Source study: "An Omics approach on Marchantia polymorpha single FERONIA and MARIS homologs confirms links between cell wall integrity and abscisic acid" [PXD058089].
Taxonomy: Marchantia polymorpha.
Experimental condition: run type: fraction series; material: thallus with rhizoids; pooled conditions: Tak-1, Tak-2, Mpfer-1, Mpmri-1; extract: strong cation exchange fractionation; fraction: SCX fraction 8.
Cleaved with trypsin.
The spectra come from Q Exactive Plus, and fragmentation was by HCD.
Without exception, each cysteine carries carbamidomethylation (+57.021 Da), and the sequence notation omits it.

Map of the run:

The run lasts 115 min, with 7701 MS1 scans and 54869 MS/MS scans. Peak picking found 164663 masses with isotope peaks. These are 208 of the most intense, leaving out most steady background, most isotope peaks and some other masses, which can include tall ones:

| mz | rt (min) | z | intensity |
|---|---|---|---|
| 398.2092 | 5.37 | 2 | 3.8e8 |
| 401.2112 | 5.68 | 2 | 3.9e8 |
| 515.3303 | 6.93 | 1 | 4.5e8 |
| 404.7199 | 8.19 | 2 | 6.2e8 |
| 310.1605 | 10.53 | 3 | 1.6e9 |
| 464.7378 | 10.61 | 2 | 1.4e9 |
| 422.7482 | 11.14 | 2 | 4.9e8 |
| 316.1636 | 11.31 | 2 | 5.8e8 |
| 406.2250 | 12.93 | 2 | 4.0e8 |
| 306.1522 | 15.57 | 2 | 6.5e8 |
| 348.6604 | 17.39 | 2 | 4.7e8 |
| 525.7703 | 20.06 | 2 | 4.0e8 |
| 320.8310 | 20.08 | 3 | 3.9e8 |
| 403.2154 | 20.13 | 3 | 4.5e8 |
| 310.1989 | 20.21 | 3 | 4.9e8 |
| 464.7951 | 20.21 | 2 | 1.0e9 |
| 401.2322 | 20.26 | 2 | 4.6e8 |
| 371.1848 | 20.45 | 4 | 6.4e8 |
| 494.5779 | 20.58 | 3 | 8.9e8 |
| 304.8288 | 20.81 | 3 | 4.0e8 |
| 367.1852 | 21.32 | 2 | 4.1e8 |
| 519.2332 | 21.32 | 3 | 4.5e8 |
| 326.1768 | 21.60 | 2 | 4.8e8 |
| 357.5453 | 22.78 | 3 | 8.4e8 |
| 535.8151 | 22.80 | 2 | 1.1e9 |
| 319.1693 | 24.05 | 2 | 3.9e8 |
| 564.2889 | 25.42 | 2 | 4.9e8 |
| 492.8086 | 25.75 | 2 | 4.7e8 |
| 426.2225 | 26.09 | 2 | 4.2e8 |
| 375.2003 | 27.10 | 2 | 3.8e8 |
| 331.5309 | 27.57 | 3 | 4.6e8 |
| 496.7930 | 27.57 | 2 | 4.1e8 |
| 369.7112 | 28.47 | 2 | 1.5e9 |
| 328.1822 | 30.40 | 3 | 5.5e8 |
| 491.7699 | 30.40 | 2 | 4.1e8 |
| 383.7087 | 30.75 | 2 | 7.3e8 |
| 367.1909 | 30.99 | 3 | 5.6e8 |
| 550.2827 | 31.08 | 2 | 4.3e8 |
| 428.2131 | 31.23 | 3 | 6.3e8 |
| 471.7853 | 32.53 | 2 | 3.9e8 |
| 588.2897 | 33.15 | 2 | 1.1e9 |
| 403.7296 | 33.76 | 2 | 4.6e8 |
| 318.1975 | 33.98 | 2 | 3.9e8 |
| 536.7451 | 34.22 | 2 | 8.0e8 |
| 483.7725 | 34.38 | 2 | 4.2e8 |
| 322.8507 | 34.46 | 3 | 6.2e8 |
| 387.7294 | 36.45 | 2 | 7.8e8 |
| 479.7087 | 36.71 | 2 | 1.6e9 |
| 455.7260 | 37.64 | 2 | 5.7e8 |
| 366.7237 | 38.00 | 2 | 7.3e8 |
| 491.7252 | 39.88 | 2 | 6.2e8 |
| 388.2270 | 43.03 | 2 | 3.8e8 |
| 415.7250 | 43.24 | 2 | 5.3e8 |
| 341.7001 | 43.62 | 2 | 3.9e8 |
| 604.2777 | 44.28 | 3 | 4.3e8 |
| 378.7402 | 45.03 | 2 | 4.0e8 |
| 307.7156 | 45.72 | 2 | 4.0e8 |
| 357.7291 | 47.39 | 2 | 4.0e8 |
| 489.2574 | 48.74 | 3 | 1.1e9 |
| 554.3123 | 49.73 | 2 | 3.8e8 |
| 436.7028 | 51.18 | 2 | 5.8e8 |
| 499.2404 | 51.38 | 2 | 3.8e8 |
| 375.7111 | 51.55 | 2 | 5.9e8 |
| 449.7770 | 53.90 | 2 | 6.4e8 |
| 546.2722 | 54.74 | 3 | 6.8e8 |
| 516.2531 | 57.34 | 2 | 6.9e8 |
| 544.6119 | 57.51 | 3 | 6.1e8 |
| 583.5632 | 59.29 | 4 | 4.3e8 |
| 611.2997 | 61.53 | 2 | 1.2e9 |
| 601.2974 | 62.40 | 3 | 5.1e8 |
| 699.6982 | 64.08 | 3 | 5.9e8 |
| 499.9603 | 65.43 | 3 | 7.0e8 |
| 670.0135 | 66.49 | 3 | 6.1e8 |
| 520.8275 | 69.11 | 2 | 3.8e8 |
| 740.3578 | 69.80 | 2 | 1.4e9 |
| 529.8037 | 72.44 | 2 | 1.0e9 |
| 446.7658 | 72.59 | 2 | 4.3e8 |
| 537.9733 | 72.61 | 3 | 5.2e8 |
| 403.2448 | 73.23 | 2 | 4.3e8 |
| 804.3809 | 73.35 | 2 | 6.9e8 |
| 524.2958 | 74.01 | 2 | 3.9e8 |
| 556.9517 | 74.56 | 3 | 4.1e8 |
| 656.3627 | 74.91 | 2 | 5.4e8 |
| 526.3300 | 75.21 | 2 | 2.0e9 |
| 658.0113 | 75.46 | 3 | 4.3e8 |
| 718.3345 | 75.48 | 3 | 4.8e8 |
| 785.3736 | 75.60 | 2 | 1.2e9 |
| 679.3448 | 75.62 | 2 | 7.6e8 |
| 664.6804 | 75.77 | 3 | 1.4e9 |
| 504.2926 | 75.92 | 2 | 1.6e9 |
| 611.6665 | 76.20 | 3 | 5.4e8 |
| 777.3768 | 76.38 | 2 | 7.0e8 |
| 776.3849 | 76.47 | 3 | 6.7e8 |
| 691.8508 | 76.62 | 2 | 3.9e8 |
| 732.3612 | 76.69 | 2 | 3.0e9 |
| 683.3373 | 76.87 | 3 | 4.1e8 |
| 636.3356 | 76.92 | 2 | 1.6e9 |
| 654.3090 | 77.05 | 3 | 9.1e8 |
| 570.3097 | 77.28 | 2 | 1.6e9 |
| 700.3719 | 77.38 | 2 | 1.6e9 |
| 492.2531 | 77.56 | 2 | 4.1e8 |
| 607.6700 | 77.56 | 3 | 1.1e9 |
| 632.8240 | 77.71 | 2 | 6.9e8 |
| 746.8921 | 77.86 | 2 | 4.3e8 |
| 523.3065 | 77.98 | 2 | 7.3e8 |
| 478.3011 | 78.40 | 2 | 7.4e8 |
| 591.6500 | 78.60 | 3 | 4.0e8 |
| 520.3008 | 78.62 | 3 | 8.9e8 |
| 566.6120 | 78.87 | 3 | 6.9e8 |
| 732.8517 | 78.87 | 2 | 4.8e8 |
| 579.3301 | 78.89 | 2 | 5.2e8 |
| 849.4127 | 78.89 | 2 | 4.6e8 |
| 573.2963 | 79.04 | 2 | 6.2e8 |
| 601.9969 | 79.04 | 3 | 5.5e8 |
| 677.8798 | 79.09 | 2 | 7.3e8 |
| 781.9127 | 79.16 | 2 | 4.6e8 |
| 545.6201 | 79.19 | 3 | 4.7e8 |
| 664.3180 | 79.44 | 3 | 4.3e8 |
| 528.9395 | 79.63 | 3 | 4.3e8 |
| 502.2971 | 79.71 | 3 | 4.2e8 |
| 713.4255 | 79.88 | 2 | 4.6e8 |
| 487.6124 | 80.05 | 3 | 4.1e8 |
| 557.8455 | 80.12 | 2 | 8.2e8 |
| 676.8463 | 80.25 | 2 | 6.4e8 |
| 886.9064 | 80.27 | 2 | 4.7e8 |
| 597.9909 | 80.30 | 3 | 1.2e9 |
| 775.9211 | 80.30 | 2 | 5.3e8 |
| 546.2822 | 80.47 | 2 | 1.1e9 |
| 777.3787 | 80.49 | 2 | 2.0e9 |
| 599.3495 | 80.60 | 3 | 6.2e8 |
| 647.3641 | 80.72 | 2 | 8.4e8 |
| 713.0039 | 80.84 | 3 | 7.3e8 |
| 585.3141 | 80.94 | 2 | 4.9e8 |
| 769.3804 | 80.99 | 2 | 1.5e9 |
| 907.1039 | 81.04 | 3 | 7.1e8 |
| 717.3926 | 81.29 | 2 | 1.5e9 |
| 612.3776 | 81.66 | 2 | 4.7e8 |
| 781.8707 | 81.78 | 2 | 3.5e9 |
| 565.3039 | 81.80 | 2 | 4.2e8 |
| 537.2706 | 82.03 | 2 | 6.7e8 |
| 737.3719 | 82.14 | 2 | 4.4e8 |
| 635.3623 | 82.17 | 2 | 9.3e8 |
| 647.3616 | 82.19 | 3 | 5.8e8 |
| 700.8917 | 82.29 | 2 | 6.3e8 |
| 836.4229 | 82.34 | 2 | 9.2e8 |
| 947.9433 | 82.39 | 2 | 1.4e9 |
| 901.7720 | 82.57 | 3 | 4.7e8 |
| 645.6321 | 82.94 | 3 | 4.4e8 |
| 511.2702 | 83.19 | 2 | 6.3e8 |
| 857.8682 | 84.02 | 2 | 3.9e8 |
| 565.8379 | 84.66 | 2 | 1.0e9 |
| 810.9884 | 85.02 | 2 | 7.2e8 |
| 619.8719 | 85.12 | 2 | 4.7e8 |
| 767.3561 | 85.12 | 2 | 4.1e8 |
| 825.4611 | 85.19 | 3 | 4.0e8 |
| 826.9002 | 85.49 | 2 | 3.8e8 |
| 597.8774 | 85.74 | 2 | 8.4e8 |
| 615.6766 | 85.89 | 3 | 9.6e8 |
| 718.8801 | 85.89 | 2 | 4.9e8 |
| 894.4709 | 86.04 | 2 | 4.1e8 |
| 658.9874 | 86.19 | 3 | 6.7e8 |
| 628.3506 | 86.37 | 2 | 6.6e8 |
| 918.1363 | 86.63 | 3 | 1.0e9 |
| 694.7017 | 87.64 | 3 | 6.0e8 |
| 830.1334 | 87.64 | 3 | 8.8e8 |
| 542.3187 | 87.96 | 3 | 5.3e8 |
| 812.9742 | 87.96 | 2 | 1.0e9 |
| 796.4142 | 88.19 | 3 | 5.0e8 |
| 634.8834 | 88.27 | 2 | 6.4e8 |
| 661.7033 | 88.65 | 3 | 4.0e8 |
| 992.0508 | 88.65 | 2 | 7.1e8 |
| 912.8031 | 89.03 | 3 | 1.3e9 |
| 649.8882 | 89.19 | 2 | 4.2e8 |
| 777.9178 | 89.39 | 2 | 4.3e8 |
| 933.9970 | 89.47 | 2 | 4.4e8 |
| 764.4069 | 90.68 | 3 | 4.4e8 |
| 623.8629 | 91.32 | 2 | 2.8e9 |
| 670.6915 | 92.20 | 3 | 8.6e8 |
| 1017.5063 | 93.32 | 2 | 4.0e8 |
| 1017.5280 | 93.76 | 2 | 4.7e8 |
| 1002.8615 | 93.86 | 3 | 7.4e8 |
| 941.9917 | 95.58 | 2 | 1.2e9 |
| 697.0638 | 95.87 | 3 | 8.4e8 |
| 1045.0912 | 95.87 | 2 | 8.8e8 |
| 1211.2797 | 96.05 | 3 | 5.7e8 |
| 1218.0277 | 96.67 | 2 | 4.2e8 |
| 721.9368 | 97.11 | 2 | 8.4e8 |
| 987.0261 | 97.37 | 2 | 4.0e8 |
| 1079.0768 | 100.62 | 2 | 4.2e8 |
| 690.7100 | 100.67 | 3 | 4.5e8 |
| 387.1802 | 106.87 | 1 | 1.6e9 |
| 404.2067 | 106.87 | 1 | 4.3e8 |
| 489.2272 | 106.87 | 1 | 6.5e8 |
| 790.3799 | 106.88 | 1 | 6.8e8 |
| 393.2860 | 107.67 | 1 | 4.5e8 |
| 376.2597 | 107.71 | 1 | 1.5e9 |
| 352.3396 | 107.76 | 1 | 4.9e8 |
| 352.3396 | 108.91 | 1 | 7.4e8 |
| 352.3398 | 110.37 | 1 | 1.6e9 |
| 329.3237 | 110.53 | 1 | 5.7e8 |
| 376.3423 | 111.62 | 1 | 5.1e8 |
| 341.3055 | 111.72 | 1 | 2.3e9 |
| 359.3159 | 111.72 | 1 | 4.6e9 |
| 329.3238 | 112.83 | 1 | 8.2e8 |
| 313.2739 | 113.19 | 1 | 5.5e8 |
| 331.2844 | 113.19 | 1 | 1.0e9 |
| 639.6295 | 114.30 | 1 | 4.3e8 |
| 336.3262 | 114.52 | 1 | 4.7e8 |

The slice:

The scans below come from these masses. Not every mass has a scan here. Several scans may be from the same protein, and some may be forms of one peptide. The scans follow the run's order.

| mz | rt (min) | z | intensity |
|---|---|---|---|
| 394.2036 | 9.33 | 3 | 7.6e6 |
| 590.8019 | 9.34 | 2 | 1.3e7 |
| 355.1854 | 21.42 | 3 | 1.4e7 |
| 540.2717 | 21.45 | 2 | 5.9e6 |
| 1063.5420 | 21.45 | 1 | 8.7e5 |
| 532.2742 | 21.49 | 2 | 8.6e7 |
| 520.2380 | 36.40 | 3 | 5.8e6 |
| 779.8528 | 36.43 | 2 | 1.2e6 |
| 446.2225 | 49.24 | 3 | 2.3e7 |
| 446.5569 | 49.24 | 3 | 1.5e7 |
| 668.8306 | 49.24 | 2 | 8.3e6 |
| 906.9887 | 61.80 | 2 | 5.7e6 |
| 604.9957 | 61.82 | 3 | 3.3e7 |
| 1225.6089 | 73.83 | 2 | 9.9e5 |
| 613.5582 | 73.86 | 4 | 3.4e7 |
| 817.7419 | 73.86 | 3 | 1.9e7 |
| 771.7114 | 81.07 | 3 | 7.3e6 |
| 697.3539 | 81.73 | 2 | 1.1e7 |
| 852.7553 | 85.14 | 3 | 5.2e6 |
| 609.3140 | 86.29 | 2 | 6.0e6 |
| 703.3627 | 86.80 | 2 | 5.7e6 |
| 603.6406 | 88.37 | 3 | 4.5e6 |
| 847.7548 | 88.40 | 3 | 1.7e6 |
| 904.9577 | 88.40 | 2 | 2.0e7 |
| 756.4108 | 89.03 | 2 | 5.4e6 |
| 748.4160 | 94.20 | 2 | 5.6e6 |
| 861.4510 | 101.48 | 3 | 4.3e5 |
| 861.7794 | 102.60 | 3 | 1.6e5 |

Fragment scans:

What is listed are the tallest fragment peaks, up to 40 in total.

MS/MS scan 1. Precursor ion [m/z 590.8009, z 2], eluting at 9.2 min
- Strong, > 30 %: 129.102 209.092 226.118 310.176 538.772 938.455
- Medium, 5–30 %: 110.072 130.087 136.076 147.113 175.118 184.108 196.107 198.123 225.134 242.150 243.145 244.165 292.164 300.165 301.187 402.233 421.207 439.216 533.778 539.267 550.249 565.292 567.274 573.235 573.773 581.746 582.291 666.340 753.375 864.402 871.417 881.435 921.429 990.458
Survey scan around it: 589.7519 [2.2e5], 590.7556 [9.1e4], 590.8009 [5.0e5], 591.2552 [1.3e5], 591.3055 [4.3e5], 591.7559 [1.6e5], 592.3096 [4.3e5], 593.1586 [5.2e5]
Match: NKGQSVQEYK (0.99)
Peak assignments: 129.102: y1-H2O, 130.087: y1-NH3, 136.076: imm Y, 147.113: y1, 225.134: b2-H2O, 226.118: b2-NH3, 243.145: b2, 292.164: y2-H2O, 300.165: b3, 310.176: y2, 421.207: y3-H2O, 439.216: y3, 533.778: y9++, 550.249: y4-NH3, 567.274: y4, 582.291: precursor-NH3++, 666.340: y5, 753.375: y6, 864.402: y7-NH3, 871.417: b8, 881.435: y7, 921.429: y8-NH3, 938.455: y8

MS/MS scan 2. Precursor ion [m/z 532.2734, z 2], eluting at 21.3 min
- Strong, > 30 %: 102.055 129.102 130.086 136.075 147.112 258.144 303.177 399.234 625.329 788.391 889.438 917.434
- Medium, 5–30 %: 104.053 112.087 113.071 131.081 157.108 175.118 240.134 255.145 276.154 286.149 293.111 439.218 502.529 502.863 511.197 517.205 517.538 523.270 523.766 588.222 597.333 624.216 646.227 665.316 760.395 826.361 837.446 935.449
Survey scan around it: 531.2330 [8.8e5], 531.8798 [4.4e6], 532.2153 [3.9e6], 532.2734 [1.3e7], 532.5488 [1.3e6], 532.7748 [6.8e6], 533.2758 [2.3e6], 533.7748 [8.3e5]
Match: RLEPEYEK (0.98)
Peak assignments: 102.055: imm E, 112.087: imm R-NH3, 129.102: y1-H2O, 130.086: y1-NH3, 136.075: imm Y, 147.112: y1, 240.134: b4-NH3++, 258.144: y2-H2O, 276.154: y2, 293.111: EY internal, 399.234: b3, 439.218: y3, 523.270: precursor-H2O++, 597.333: a5, 625.329: b5, 665.316: y5, 760.395: a6, 788.391: b6, 889.438: a7, 917.434: b7

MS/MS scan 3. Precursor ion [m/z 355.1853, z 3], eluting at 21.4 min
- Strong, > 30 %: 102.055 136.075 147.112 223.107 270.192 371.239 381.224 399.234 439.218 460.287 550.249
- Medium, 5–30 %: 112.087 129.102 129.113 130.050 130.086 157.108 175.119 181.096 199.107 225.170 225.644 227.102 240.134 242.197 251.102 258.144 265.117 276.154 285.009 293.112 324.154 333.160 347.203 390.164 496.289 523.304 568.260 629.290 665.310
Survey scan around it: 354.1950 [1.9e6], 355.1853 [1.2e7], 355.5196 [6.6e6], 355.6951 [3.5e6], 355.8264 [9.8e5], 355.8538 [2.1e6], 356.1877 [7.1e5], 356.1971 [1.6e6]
The same neutral mass as scan 2, in a different charge state and at about the same time. Recurring here: scan 2's b3, y1, y2, y3 and y5.
Match: RLEPEYEK (0.99)
Peak assignments: 102.055: imm E, 112.087: imm R-NH3, 129.102: y1-H2O, 129.113: a1, 130.086: y1-NH3, 136.075: imm Y, 147.112: y1, 199.107: EP-CO internal, 227.102: EP internal, 240.134: b4-NH3++, 242.197: a2, 258.144: y2-H2O, 265.117: EY-CO internal, 270.192: b2, 276.154: y2, 293.112: EY internal, 324.154: y5-H2O++, 333.160: y5++, 371.239: a3, 381.224: b3-H2O, 390.164: PEY internal, 399.234: b3, 439.218: y3, 496.289: b4, 550.249: y4-H2O, 568.260: y4, 665.310: y5

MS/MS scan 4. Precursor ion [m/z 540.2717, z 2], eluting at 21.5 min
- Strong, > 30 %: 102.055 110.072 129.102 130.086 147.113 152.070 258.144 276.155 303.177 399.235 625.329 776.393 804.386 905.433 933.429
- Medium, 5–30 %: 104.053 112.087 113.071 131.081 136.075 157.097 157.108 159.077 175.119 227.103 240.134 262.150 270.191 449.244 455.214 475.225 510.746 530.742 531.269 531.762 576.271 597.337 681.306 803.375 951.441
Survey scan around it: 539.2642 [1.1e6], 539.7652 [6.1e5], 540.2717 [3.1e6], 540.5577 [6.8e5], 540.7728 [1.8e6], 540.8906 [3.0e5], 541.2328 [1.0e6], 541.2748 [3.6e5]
Match: unknown

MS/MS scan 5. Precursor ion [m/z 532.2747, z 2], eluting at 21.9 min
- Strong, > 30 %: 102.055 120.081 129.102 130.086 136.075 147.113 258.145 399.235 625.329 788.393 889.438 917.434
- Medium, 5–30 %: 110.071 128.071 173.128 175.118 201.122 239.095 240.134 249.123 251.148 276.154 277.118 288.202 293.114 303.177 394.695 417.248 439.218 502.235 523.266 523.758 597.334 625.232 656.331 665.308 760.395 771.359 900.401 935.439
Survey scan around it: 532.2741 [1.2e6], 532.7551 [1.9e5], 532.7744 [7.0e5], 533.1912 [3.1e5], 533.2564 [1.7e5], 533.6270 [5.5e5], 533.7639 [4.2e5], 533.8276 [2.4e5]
The same neutral mass as scan 3, in a different charge state and at about the same time. The peaks in common include that scan's b3, y1, y2, y3 and y5.
Match: RLEPEYEK (0.98)
Peak assignments: 102.055: imm E, 129.102: y1-H2O, 130.086: y1-NH3, 136.075: imm Y, 147.113: y1, 240.134: b4-NH3++, 258.145: y2-H2O, 276.154: y2, 293.114: EY internal, 394.695: b6++, 399.235: b3, 439.218: y3, 523.266: precursor-H2O++, 523.758: precursor-NH3++, 597.334: a5, 625.329: b5, 665.308: y5, 760.395: a6, 771.359: b6-NH3, 788.393: b6, 889.438: a7, 900.401: b7-NH3, 917.434: b7

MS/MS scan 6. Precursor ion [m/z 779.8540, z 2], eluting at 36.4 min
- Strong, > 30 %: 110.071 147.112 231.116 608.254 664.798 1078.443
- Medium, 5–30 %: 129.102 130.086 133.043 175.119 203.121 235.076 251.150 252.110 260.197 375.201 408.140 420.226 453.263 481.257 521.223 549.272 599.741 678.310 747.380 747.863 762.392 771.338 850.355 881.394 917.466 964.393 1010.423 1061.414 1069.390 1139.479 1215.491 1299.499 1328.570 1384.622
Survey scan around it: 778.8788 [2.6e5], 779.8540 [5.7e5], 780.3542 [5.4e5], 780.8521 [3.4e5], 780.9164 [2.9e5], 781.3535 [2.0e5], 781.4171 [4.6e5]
Match: MVLHNNGDEECLK (0.99)
Peak assignments: 110.071: imm H, 129.102: y1-H2O, 130.086: y1-NH3, 133.043: imm C(cam), 147.112: y1, 203.121: a2, 231.116: b2, 251.150: LH internal, 252.110: HN internal, 260.197: y2, 420.226: y3, 453.263: a4, 481.257: b4, 549.272: y4, 599.741: y10-NH3++, 608.254: y10++, 664.798: y11++, 678.310: y5, 771.338: precursor-NH3++, 850.355: y7, 881.394: b8, 964.393: y8, 1010.423: b9, 1061.414: y9-NH3, 1078.443: y9, 1139.479: b10, 1215.491: y10, 1299.499: b11, 1328.570: y11

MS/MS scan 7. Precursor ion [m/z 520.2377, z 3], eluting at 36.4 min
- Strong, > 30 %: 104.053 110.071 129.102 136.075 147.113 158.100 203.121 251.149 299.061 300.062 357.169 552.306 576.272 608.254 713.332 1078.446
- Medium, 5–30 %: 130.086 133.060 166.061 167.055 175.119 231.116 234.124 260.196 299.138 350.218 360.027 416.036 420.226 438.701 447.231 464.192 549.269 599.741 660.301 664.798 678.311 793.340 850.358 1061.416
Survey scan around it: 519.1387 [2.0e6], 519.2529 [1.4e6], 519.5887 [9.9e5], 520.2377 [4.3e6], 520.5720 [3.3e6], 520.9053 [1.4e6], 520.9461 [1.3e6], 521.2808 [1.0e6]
Same neutral mass as scan 6, in a different charge state and at about the same time. The peaks in common include scan 6's y2, y3, y4, y5, y7, y9, y10++ and y11++.
Match: MVLHNNGDEECLK (0.99)
Peak assignments: 104.053: imm M, 110.071: imm H, 129.102: y1-H2O, 130.086: y1-NH3, 147.113: y1, 203.121: a2, 231.116: b2, 251.149: LH internal, 260.196: y2, 350.218: VLH internal, 420.226: y3, 549.269: y4, 599.741: y10-NH3++, 608.254: y10++, 660.301: y5-H2O, 664.798: y11++, 678.311: y5, 793.340: y6, 850.358: y7, 1061.416: y9-NH3, 1078.446: y9

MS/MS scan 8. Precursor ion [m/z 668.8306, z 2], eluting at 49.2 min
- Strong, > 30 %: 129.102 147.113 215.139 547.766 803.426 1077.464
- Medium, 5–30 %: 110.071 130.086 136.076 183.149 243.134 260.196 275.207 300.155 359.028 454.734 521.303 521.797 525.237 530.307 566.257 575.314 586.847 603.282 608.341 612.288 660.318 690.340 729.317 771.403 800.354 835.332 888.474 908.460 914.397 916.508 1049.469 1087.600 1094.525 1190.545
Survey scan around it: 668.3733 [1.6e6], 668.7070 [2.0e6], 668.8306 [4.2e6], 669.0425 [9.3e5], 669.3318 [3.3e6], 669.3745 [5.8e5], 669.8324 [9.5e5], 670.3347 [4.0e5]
Match: LEGEHYANYLK (0.99)
Peak assignments: 110.071: imm H, 129.102: y1-H2O, 130.086: y1-NH3, 136.076: imm Y, 147.113: y1, 215.139: a2, 243.134: b2, 260.196: y2, 300.155: b3, 454.734: y7++, 547.766: y9++, 566.257: b5, 603.282: y10-H2O++, 608.341: y5, 612.288: y10++, 660.318: precursor-NH3++, 729.317: b6, 771.403: y6, 800.354: b7, 908.460: y7, 914.397: b8, 1049.469: a9, 1077.464: b9, 1094.525: y9, 1190.545: b10

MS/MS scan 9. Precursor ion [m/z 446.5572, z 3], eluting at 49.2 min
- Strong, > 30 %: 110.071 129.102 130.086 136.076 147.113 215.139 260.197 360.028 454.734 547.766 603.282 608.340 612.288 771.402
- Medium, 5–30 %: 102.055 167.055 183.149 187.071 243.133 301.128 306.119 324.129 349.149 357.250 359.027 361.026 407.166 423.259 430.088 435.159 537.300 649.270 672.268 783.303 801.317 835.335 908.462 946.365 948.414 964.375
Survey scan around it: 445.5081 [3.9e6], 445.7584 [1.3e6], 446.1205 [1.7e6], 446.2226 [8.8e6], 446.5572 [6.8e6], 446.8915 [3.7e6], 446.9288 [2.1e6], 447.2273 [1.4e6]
Match: LEGEHYANYLK picked at isotope +1 (0.99)
Peak assignments: 102.055: imm E, 110.071: imm H, 129.102: y1-H2O, 130.086: y1-NH3, 136.076: imm Y, 147.113: y1, 187.071: EG internal, 215.139: a2, 243.133: b2, 260.197: y2, 301.128: HY internal, 306.119: GEH-H2O internal, 324.129: GEH internal, 349.149: YAN internal, 423.259: y3, 454.734: y7++, 537.300: y4, 547.766: y9++, 603.282: y10-H2O++, 608.340: y5, 612.288: y10++, 771.402: y6, 908.462: y7

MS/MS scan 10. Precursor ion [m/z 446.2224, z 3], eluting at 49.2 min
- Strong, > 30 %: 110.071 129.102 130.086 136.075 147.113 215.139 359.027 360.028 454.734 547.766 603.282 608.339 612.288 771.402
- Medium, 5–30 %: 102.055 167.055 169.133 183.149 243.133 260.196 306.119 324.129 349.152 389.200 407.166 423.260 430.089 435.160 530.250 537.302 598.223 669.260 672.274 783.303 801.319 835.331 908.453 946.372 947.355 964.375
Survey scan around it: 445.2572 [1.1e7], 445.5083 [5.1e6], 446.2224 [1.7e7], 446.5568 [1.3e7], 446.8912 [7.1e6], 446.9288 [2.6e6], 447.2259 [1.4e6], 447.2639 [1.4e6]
The same neutral mass as scan 8, at another charge and at about the same time. Shared peaks include scan 8's y1, y2, y5, y6, y7, y7++, y9++ and y10++.
Match: LEGEHYANYLK (0.99)
Peak assignments: 102.055: imm E, 110.071: imm H, 129.102: y1-H2O, 130.086: y1-NH3, 136.075: imm Y, 147.113: y1, 215.139: a2, 243.133: b2, 260.196: y2, 306.119: GEH-H2O internal, 324.129: GEH internal, 349.152: YAN internal, 423.260: y3, 454.734: y7++, 537.302: y4, 547.766: y9++, 603.282: y10-H2O++, 608.339: y5, 612.288: y10++, 771.402: y6, 908.453: y7

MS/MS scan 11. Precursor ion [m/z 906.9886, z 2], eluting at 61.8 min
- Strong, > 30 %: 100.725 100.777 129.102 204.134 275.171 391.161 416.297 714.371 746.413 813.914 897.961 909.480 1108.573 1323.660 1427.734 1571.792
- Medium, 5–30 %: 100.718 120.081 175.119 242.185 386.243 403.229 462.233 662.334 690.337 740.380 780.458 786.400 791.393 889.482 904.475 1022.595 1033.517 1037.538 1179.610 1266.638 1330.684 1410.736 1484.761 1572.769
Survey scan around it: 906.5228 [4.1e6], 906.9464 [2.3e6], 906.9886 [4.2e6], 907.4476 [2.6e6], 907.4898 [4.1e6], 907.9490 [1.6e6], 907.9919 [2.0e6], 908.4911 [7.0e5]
Match: KISGPPSLELTSAEQAGK (0.99)
Peak assignments: 129.102: y1-H2O, 204.134: y2, 242.185: b2, 275.171: y3, 386.243: b4, 403.229: y4, 690.337: y7, 714.371: y14++, 780.458: b8, 786.400: y16++, 791.393: y8, 904.475: y9, 1022.595: b10, 1033.517: y10, 1330.684: y13, 1410.736: b14, 1427.734: y14, 1484.761: y15, 1571.792: y16
Likely also present: GEFGVGSAAQYGSADLRK, 2+, precursor 906.95. Ions: 391.161: b4, 416.297: y3, 746.413: y7, 909.480: y8, 1037.538: y9, 1108.573: y10, 1179.610: y11, 1266.638: y12, 1323.660: y13

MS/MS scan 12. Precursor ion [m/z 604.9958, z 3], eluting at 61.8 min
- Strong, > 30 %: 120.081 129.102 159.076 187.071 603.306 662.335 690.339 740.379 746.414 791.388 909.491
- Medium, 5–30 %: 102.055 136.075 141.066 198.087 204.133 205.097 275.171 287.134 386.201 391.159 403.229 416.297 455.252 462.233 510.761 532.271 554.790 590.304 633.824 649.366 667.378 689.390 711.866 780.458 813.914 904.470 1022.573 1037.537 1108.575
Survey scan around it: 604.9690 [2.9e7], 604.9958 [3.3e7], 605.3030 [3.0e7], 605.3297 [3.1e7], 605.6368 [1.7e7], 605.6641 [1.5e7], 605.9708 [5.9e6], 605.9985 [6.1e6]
Same neutral mass as scan 11, in a different charge state and at about the same time. Shared peaks include scan 11's b8, b10, y2, y3, y4, y7, y8 and y9.
Match: KISGPPSLELTSAEQAGK (0.99)
Peak assignments: 102.055: imm E, 129.102: y1-H2O, 204.133: y2, 275.171: y3, 386.201: y4-NH3, 403.229: y4, 455.252: b9++, 532.271: y5, 603.306: y6, 649.366: b7-H2O, 667.378: b7, 690.339: y7, 780.458: b8, 791.388: y8, 904.470: y9, 909.491: b9, 1022.573: b10
Likely also present: GEFGVGSAAQYGSADLRK, 3+, precursor 604.97. Ions: 187.071: b2, 391.159: b4, 416.297: y3, 689.390: y6, 746.414: y7, 1037.537: y9, 1108.575: y10

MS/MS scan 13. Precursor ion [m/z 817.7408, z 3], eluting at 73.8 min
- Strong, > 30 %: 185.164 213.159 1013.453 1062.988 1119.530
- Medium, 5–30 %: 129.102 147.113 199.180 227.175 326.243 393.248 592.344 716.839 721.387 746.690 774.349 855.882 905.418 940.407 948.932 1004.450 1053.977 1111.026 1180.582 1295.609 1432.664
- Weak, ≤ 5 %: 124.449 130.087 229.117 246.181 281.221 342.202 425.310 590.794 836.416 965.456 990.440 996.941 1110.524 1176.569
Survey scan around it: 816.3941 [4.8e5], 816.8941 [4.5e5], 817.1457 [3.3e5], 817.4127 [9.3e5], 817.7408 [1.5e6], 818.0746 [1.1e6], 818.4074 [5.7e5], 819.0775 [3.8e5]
Match: VIIVESVYDHDSKEDEAQFVK picked at isotope +1 (0.99)
Peak assignments: 129.102: y1-H2O, 130.087: y1-NH3, 147.113: y1, 185.164: a2, 199.180: II-CO internal, 213.159: b2, 227.175: II internal, 229.117: VE internal, 246.181: y2, 326.243: b3, 342.202: IVE internal, 393.248: y3, 425.310: b4, 590.794: y10++, 592.344: y5, 716.839: y12++, 721.387: y6, 746.690: y19+++, 774.349: y13++, 836.416: y7, 855.882: y14++, 905.418: y15++, 948.932: y16++, 965.456: y8, 1004.450: y17-H2O++, 1013.453: y17++, 1053.977: y18-H2O++, 1062.988: y18++, 1110.524: y19-H2O++, 1111.026: y19-NH3++, 1119.530: y19++, 1180.582: y10, 1295.609: y11, 1432.664: y12

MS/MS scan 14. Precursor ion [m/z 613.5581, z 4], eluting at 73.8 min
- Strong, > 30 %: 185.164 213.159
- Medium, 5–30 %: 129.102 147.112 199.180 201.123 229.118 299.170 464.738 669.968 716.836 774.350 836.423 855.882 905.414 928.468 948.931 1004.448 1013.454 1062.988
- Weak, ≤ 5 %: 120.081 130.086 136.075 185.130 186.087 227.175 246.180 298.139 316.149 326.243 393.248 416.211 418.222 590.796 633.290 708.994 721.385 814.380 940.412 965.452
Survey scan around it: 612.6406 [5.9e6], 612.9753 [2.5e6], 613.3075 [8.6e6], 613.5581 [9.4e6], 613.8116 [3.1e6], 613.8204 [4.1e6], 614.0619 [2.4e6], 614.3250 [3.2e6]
Match: VIIVESVYDHDSKEDEAQFVK picked at isotope +1 (0.99)
Peak assignments: 120.081: imm F, 129.102: y1-H2O, 130.086: y1-NH3, 136.075: imm Y, 147.112: y1, 185.164: a2, 199.180: II-CO internal, 201.123: VE-CO internal, 213.159: b2, 227.175: II internal, 229.118: VE internal, 246.180: y2, 298.139: VES-H2O internal, 316.149: VES internal, 326.243: b3, 393.248: y3, 590.796: y10++, 708.994: y18+++, 716.836: y12++, 721.385: y6, 774.350: y13++, 855.882: y14++, 905.414: y15++, 940.412: y16-NH3++, 948.931: y16++, 965.452: y8, 1004.448: y17-H2O++, 1013.454: y17++, 1062.988: y18++

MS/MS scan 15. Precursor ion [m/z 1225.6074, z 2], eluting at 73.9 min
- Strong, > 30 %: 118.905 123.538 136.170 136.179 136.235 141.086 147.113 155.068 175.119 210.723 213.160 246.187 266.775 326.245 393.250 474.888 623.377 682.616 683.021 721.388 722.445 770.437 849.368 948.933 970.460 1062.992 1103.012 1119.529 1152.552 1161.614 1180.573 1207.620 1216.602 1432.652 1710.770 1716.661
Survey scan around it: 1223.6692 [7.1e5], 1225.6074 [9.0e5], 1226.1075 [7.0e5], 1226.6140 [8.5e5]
Match: VIIVESVYDHDSKEDEAQFVK (0.99)
Peak assignments: 147.113: y1, 213.160: b2, 326.245: b3, 393.250: y3, 623.377: b6-H2O, 721.388: y6, 722.445: b7-H2O, 948.933: y16++, 1062.992: y18++, 1103.012: b19++, 1119.529: y19++, 1152.552: b20++, 1180.573: y10, 1216.602: precursor-H2O++, 1432.652: y12, 1710.770: y14

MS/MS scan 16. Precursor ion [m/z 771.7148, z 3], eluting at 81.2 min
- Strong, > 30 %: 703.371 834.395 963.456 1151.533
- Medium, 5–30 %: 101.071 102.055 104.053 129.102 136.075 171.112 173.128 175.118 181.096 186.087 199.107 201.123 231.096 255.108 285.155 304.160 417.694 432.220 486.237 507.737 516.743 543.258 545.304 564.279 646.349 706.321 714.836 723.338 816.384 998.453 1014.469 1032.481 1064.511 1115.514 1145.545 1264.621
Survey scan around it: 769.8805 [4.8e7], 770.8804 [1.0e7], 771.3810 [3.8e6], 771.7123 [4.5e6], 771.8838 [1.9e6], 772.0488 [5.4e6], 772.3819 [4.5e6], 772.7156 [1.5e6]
Match: GQSVQEYKGPMEAEGIVSYLK (0.50)
Peak assignments: 101.071: imm Q, 102.055: imm E, 104.053: imm M, 129.102: y1-H2O, 136.075: imm Y, 186.087: b2, 255.108: b3-H2O

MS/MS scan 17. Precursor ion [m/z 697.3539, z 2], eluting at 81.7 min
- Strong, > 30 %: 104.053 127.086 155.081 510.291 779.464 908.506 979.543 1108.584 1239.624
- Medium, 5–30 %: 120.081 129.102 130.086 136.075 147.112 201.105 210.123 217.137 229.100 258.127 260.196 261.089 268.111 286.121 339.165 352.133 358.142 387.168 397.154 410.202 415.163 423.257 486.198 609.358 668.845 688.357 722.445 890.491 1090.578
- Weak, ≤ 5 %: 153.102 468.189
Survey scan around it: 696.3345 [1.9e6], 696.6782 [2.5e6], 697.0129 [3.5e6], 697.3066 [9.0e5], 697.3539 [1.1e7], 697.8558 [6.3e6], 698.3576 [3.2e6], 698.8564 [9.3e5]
Match: GPMEAEGIVSYLK (0.99)
Peak assignments: 104.053: imm M, 127.086: a2, 129.102: y1-H2O, 130.086: y1-NH3, 136.075: imm Y, 147.112: y1, 155.081: b2, 201.105: PM-CO internal, 229.100: PM internal, 258.127: a3, 260.196: y2, 261.089: ME internal, 268.111: b3-H2O, 286.121: b3, 358.142: PME internal, 387.168: a4, 397.154: b4-H2O, 415.163: b4, 423.257: y3, 468.189: b5-H2O, 486.198: b5, 510.291: y4, 609.358: y5, 668.845: y12++, 722.445: y6, 779.464: y7, 890.491: y8-H2O, 908.506: y8, 979.543: y9, 1090.578: y10-H2O, 1108.584: y10, 1239.624: y11

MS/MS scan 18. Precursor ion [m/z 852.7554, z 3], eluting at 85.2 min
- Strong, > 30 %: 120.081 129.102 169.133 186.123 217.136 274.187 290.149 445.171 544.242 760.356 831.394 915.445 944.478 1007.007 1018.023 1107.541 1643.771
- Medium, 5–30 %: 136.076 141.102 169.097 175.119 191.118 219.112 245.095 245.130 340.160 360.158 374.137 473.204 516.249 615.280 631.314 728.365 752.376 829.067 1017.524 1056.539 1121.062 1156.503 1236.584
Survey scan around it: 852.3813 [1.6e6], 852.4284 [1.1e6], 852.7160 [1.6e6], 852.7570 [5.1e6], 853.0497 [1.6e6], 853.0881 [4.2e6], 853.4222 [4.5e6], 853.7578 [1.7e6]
Match: APM[Oxidation]EVALGKPFYEYLAENQDVR (0.99)
Peak assignments: 120.081: imm F, 136.076: imm Y, 141.102: a2, 169.097: b2, 175.119: y1, 186.123: GK internal, 245.095: PM[Oxidation] internal, 245.130: PF internal, 274.187: y2, 374.137: PM[Oxidation]E internal, 445.171: b4, 473.204: PM[Oxidation]EV internal, 516.249: a5, 544.242: b5, 615.280: b6, 631.314: y5, 728.365: b7, 760.356: y6, 829.067: y21+++, 831.394: y7, 944.478: y8, 1007.007: y17++, 1056.539: y18++, 1107.541: y9, 1121.062: y19++, 1236.584: y10, 1643.771: y13

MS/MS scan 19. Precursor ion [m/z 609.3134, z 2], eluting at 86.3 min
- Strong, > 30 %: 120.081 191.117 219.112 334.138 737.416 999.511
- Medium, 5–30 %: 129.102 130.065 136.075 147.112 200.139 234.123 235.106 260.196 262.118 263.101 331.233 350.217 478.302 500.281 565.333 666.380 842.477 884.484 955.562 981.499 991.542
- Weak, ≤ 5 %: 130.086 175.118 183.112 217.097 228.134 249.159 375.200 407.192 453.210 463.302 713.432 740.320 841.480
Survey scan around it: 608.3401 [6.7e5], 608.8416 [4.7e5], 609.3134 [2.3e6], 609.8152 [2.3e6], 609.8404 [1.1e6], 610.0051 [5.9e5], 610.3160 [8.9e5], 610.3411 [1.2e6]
Match: AFDFATSFALK (0.99)
Peak assignments: 120.081: imm F, 129.102: y1-H2O, 130.086: y1-NH3, 147.112: y1, 191.117: a2, 217.097: SF-H2O internal, 219.112: b2, 235.106: SF internal, 260.196: y2, 263.101: FD internal, 331.233: y3, 334.138: b3, 407.192: FATS internal, 478.302: y4, 565.333: y5, 666.380: y6, 737.416: y7, 740.320: b7, 884.484: y8, 981.499: y9-H2O, 999.511: y9

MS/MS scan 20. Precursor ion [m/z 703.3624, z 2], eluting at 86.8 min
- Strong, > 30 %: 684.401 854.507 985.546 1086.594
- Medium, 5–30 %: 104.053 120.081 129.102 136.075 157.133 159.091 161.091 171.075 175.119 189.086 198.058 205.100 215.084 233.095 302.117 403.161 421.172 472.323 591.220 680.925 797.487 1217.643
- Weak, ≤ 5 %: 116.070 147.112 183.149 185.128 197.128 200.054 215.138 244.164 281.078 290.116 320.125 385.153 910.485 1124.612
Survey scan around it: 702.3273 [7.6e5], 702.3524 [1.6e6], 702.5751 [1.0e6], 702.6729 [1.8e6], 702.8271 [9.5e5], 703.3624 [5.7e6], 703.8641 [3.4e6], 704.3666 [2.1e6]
Match: STMTMGIPDILAR (0.99)
Peak assignments: 104.053: imm M, 157.133: LA-CO internal, 161.091: a2, 171.075: b2-H2O, 175.119: y1, 185.128: LA internal, 189.086: b2, 205.100: TM-CO internal, 215.084: TM-H2O internal, 233.095: TM internal, 290.116: TMG internal, 302.117: b3-H2O, 320.125: b3, 403.161: b4-H2O, 421.172: b4, 472.323: y4, 591.220: b6-H2O, 684.401: y6, 797.487: y7, 854.507: y8, 985.546: y9, 1086.594: y10, 1217.643: y11

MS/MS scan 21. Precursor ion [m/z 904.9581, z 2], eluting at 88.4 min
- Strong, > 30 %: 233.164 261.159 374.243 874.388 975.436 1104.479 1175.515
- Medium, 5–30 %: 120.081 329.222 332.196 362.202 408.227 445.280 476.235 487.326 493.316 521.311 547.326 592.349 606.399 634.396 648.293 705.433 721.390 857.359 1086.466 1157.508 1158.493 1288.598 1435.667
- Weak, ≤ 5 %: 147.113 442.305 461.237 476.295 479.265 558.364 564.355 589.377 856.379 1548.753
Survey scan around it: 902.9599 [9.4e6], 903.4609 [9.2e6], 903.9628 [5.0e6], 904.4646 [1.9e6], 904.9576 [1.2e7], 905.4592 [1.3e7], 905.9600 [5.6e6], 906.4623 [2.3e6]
Match: LFLFLAETPEGDNSQK (0.99)
Peak assignments: 120.081: imm F, 147.113: y1, 233.164: a2, 261.159: b2, 332.196: FLA internal, 362.202: y3, 374.243: b3, 408.227: FLF internal, 445.280: LFLA internal, 461.237: FLAE internal, 493.316: a4, 521.311: b4, 606.399: a5, 634.396: b5, 648.293: y6, 705.433: b6, 856.379: y8-H2O, 857.359: y8-NH3, 874.388: y8, 975.436: y9, 1086.466: y10-H2O, 1104.479: y10, 1157.508: y11-H2O, 1158.493: y11-NH3, 1175.515: y11, 1288.598: y12, 1435.667: y13, 1548.753: y14

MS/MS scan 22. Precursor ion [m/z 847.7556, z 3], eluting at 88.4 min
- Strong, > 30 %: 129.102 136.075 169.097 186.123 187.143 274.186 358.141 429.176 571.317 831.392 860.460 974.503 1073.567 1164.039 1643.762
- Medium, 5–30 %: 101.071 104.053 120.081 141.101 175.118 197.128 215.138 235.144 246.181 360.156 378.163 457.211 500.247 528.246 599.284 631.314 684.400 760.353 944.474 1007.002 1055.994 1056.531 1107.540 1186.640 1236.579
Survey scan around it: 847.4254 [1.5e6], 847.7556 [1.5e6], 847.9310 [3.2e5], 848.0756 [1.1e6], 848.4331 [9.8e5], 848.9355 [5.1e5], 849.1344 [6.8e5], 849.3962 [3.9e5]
Match: APMEVALGKPFYEYLAENQDVR picked at isotope +1 (0.99)
Peak assignments: 101.071: imm Q, 104.053: imm M, 120.081: imm F, 136.075: imm Y, 141.101: a2, 169.097: b2, 175.118: y1, 186.123: GK internal, 274.186: y2, 358.141: PME internal, 360.156: MEV internal, 429.176: b4, 457.211: PMEV internal, 500.247: y4-NH3, 528.246: b5, 599.284: b6, 631.314: y5, 760.353: y6, 831.392: y7, 944.474: y8, 1007.002: y17++, 1056.531: y18++, 1107.540: y9, 1236.579: y10, 1643.762: y13

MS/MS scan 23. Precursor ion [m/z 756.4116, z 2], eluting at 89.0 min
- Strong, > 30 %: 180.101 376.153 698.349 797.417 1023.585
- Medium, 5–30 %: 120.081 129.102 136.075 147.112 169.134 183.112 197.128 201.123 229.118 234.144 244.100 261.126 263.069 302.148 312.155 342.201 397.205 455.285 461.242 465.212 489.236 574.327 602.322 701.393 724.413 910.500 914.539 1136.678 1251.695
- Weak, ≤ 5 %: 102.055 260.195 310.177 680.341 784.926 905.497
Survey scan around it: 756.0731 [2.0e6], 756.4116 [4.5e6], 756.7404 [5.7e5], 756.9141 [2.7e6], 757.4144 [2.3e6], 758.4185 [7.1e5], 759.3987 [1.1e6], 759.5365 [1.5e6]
Match: IM[Oxidation]DILIVPGFYSK (0.99)
Peak assignments: 120.081: imm F, 129.102: y1-H2O, 136.075: imm Y, 147.112: y1, 197.128: b2-CH4SO, 201.123: DI-CO internal, 229.118: DI internal, 234.144: y2, 261.126: b2, 263.069: M[Oxidation]D internal, 302.148: PGF internal, 312.155: b3-CH4SO, 342.201: DIL internal, 376.153: b3, 397.205: y3, 455.285: DILI internal, 461.242: a4, 465.212: PGFY internal, 489.236: b4, 574.327: a5, 602.322: b5, 680.341: y6-H2O, 698.349: y6, 724.413: precursor-CH4SO++, 797.417: y7, 910.500: y8, 1023.585: y9, 1136.678: y10, 1251.695: y11

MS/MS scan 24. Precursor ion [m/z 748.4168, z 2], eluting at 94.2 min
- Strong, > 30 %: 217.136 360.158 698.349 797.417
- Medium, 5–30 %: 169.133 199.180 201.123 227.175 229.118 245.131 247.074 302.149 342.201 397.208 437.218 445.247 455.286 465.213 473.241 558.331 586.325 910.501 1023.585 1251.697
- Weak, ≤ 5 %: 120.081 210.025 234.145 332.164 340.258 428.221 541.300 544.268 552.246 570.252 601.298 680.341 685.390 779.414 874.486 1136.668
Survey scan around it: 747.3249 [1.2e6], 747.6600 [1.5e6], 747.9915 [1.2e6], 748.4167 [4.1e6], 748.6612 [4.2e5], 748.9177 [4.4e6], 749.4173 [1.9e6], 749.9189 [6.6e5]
Relative to scan 23, this peptide measures about 15.99 Da lighter. Recurring here: scan 23's y2, y3, y6, y7, y8, y9, y10 and y11. Moved by the same mass: that scan's b2 to 245.131, b3 to 360.158, b4 to 473.241, b5 to 586.325.
Match: IMDILIVPGFYSK (0.99)
Peak assignments: 120.081: imm F, 199.180: IL-CO internal, 201.123: DI-CO internal, 217.136: a2, 227.175: IL internal, 229.118: DI internal, 234.145: y2, 245.131: b2, 247.074: MD internal, 302.149: PGF internal, 332.164: a3, 340.258: ILI internal, 342.201: DIL internal, 360.158: b3, 397.208: y3, 445.247: a4, 455.286: DILI internal, 465.213: PGFY internal, 473.241: b4, 552.246: PGFYS internal, 558.331: a5, 586.325: b5, 601.298: y5, 680.341: y6-H2O, 698.349: y6, 779.414: y7-H2O, 797.417: y7, 910.501: y8, 1023.585: y9, 1136.668: y10, 1251.697: y11

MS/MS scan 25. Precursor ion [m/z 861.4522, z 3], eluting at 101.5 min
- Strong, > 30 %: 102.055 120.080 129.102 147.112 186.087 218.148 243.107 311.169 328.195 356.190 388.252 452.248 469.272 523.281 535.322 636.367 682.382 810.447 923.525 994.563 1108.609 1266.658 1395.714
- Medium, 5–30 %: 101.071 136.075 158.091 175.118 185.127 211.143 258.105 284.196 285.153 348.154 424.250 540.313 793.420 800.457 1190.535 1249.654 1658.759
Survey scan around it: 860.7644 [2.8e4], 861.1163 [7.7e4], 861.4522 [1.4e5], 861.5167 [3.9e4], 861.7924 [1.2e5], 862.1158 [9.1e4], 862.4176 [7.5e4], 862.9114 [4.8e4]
Match: ANGLIALFADAEESANALQFFGLAK picked at isotope +1 (0.99)
Peak assignments: 101.071: imm Q, 102.055: imm E, 120.080: imm F, 129.102: y1-H2O, 147.112: y1, 158.091: a2, 185.127: IA internal, 186.087: b2, 218.148: y2, 243.107: b3, 258.105: ADA internal, 284.196: GLI internal, 285.153: NGL internal, 328.195: a4, 356.190: b4, 388.252: y4, 452.248: b5-NH3, 469.272: b5, 523.281: b6-NH3, 535.322: y5, 540.313: b6, 636.367: b7-NH3, 682.382: y6, 793.420: y7-NH3, 800.457: b8, 810.447: y7, 923.525: y8, 994.563: y9, 1108.609: y10, 1249.654: y12-NH3, 1266.658: y12, 1395.714: y13

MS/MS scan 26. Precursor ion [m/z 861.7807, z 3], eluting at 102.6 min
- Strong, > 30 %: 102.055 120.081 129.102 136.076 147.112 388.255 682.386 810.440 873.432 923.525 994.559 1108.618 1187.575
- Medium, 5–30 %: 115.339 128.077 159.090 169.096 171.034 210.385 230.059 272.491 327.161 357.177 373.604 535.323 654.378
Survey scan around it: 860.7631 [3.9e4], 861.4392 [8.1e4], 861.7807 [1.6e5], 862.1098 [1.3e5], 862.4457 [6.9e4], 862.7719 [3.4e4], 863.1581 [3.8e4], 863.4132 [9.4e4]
Match: AN[Deamidated]GLIALFADAEESANALQFFGLAK picked at isotope +1 (0.90)
Peak assignments: 102.055: imm E, 120.081: imm F, 129.102: y1-H2O, 147.112: y1, 357.177: b4, 388.255: y4, 535.323: y5, 654.378: b7, 682.386: y6, 810.440: y7, 923.525: y8, 994.559: y9, 1108.618: y10, 1187.575: b12

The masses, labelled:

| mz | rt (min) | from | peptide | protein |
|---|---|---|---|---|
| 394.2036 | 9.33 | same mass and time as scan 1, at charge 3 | NKGQSVQEYK | Protein disulfide-isomerase (A0AAF6B162) |
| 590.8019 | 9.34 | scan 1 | NKGQSVQEYK | Protein disulfide-isomerase (A0AAF6B162) |
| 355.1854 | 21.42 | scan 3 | RLEPEYEK | Protein disulfide-isomerase (A0AAF6B162) |
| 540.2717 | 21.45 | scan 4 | unknown | - |
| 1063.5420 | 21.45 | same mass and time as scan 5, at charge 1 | RLEPEYEK | Protein disulfide-isomerase (A0AAF6B162) |
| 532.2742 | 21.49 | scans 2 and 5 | RLEPEYEK | Protein disulfide-isomerase (A0AAF6B162) |
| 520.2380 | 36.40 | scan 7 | MVLHNNGDEECLK | O-methyltransferase domain-containing protein (A0AAF6BFQ5) |
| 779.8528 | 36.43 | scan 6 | MVLHNNGDEECLK | O-methyltransferase domain-containing protein (A0AAF6BFQ5) |
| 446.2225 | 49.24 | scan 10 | LEGEHYANYLK | Protein disulfide-isomerase (A0AAF6B162) |
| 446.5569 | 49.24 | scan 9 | LEGEHYANYLK picked at isotope +1 | Protein disulfide-isomerase (A0AAF6B162) |
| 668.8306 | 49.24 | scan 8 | LEGEHYANYLK | Protein disulfide-isomerase (A0AAF6B162) |
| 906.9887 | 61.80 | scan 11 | KISGPPSLELTSAEQAGK | Protein disulfide-isomerase (A0AAF6B162) |
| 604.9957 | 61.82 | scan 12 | KISGPPSLELTSAEQAGK | Protein disulfide-isomerase (A0AAF6B162) |
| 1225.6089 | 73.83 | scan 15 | VIIVESVYDHDSKEDEAQFVK | O-methyltransferase domain-containing protein (A0AAF6BFQ5) |
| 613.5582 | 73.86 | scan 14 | VIIVESVYDHDSKEDEAQFVK picked at isotope +1 | O-methyltransferase domain-containing protein (A0AAF6BFQ5) |
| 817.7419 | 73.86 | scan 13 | VIIVESVYDHDSKEDEAQFVK picked at isotope +1 | O-methyltransferase domain-containing protein (A0AAF6BFQ5) |
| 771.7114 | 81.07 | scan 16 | GQSVQEYKGPMEAEGIVSYLK (uncertain) | a variant or close relative of Protein disulfide-isomerase (A0AAF6B162), if the peptide is right |
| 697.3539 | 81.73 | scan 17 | GPMEAEGIVSYLK | a variant or close relative of Protein disulfide-isomerase (A0AAF6B162) |
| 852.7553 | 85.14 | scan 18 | APM[Oxidation]EVALGKPFYEYLAENQDVR | O-methyltransferase domain-containing protein (A0AAF6BFQ5) |
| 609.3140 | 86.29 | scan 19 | AFDFATSFALK | O-methyltransferase domain-containing protein (A0AAF6BFQ5) |
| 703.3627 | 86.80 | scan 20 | STMTMGIPDILAR | O-methyltransferase domain-containing protein (A0AAF6BFQ5) |
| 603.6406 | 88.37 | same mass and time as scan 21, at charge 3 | LFLFLAETPEGDNSQK | Protein disulfide-isomerase (A0AAF6B162) |
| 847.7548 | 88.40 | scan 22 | APMEVALGKPFYEYLAENQDVR picked at isotope +1 | O-methyltransferase domain-containing protein (A0AAF6BFQ5) |
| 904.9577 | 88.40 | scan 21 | LFLFLAETPEGDNSQK | Protein disulfide-isomerase (A0AAF6B162) |
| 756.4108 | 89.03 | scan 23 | IM[Oxidation]DILIVPGFYSK | O-methyltransferase domain-containing protein (A0AAF6BFQ5) |
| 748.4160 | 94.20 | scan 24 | IMDILIVPGFYSK | O-methyltransferase domain-containing protein (A0AAF6BFQ5) |
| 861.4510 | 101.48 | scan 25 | ANGLIALFADAEESANALQFFGLAK picked at isotope +1 | Protein disulfide-isomerase (A0AAF6B162) |
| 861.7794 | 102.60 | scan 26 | AN[Deamidated]GLIALFADAEESANALQFFGLAK picked at isotope +1 | Protein disulfide-isomerase (A0AAF6B162) |

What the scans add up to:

- Scans 1, 2, 3, 5, 8, 9, 10, 11, 12, 17, 21, 25 and 26: 7 peptides of Protein disulfide-isomerase (Mp_3g15650, A0AAF6B162) or of its close relatives. Scan 16 may belong here too.
- Scans 6, 7, 13, 14, 15, 18, 19, 20, 22, 23 and 24: 6 peptides of O-methyltransferase domain-containing protein (Mp_5g06850, A0AAF6BFQ5). These scans cover residues 25-48, 77-89, 150-171, 264-276 and 292-312 of its 362 residues.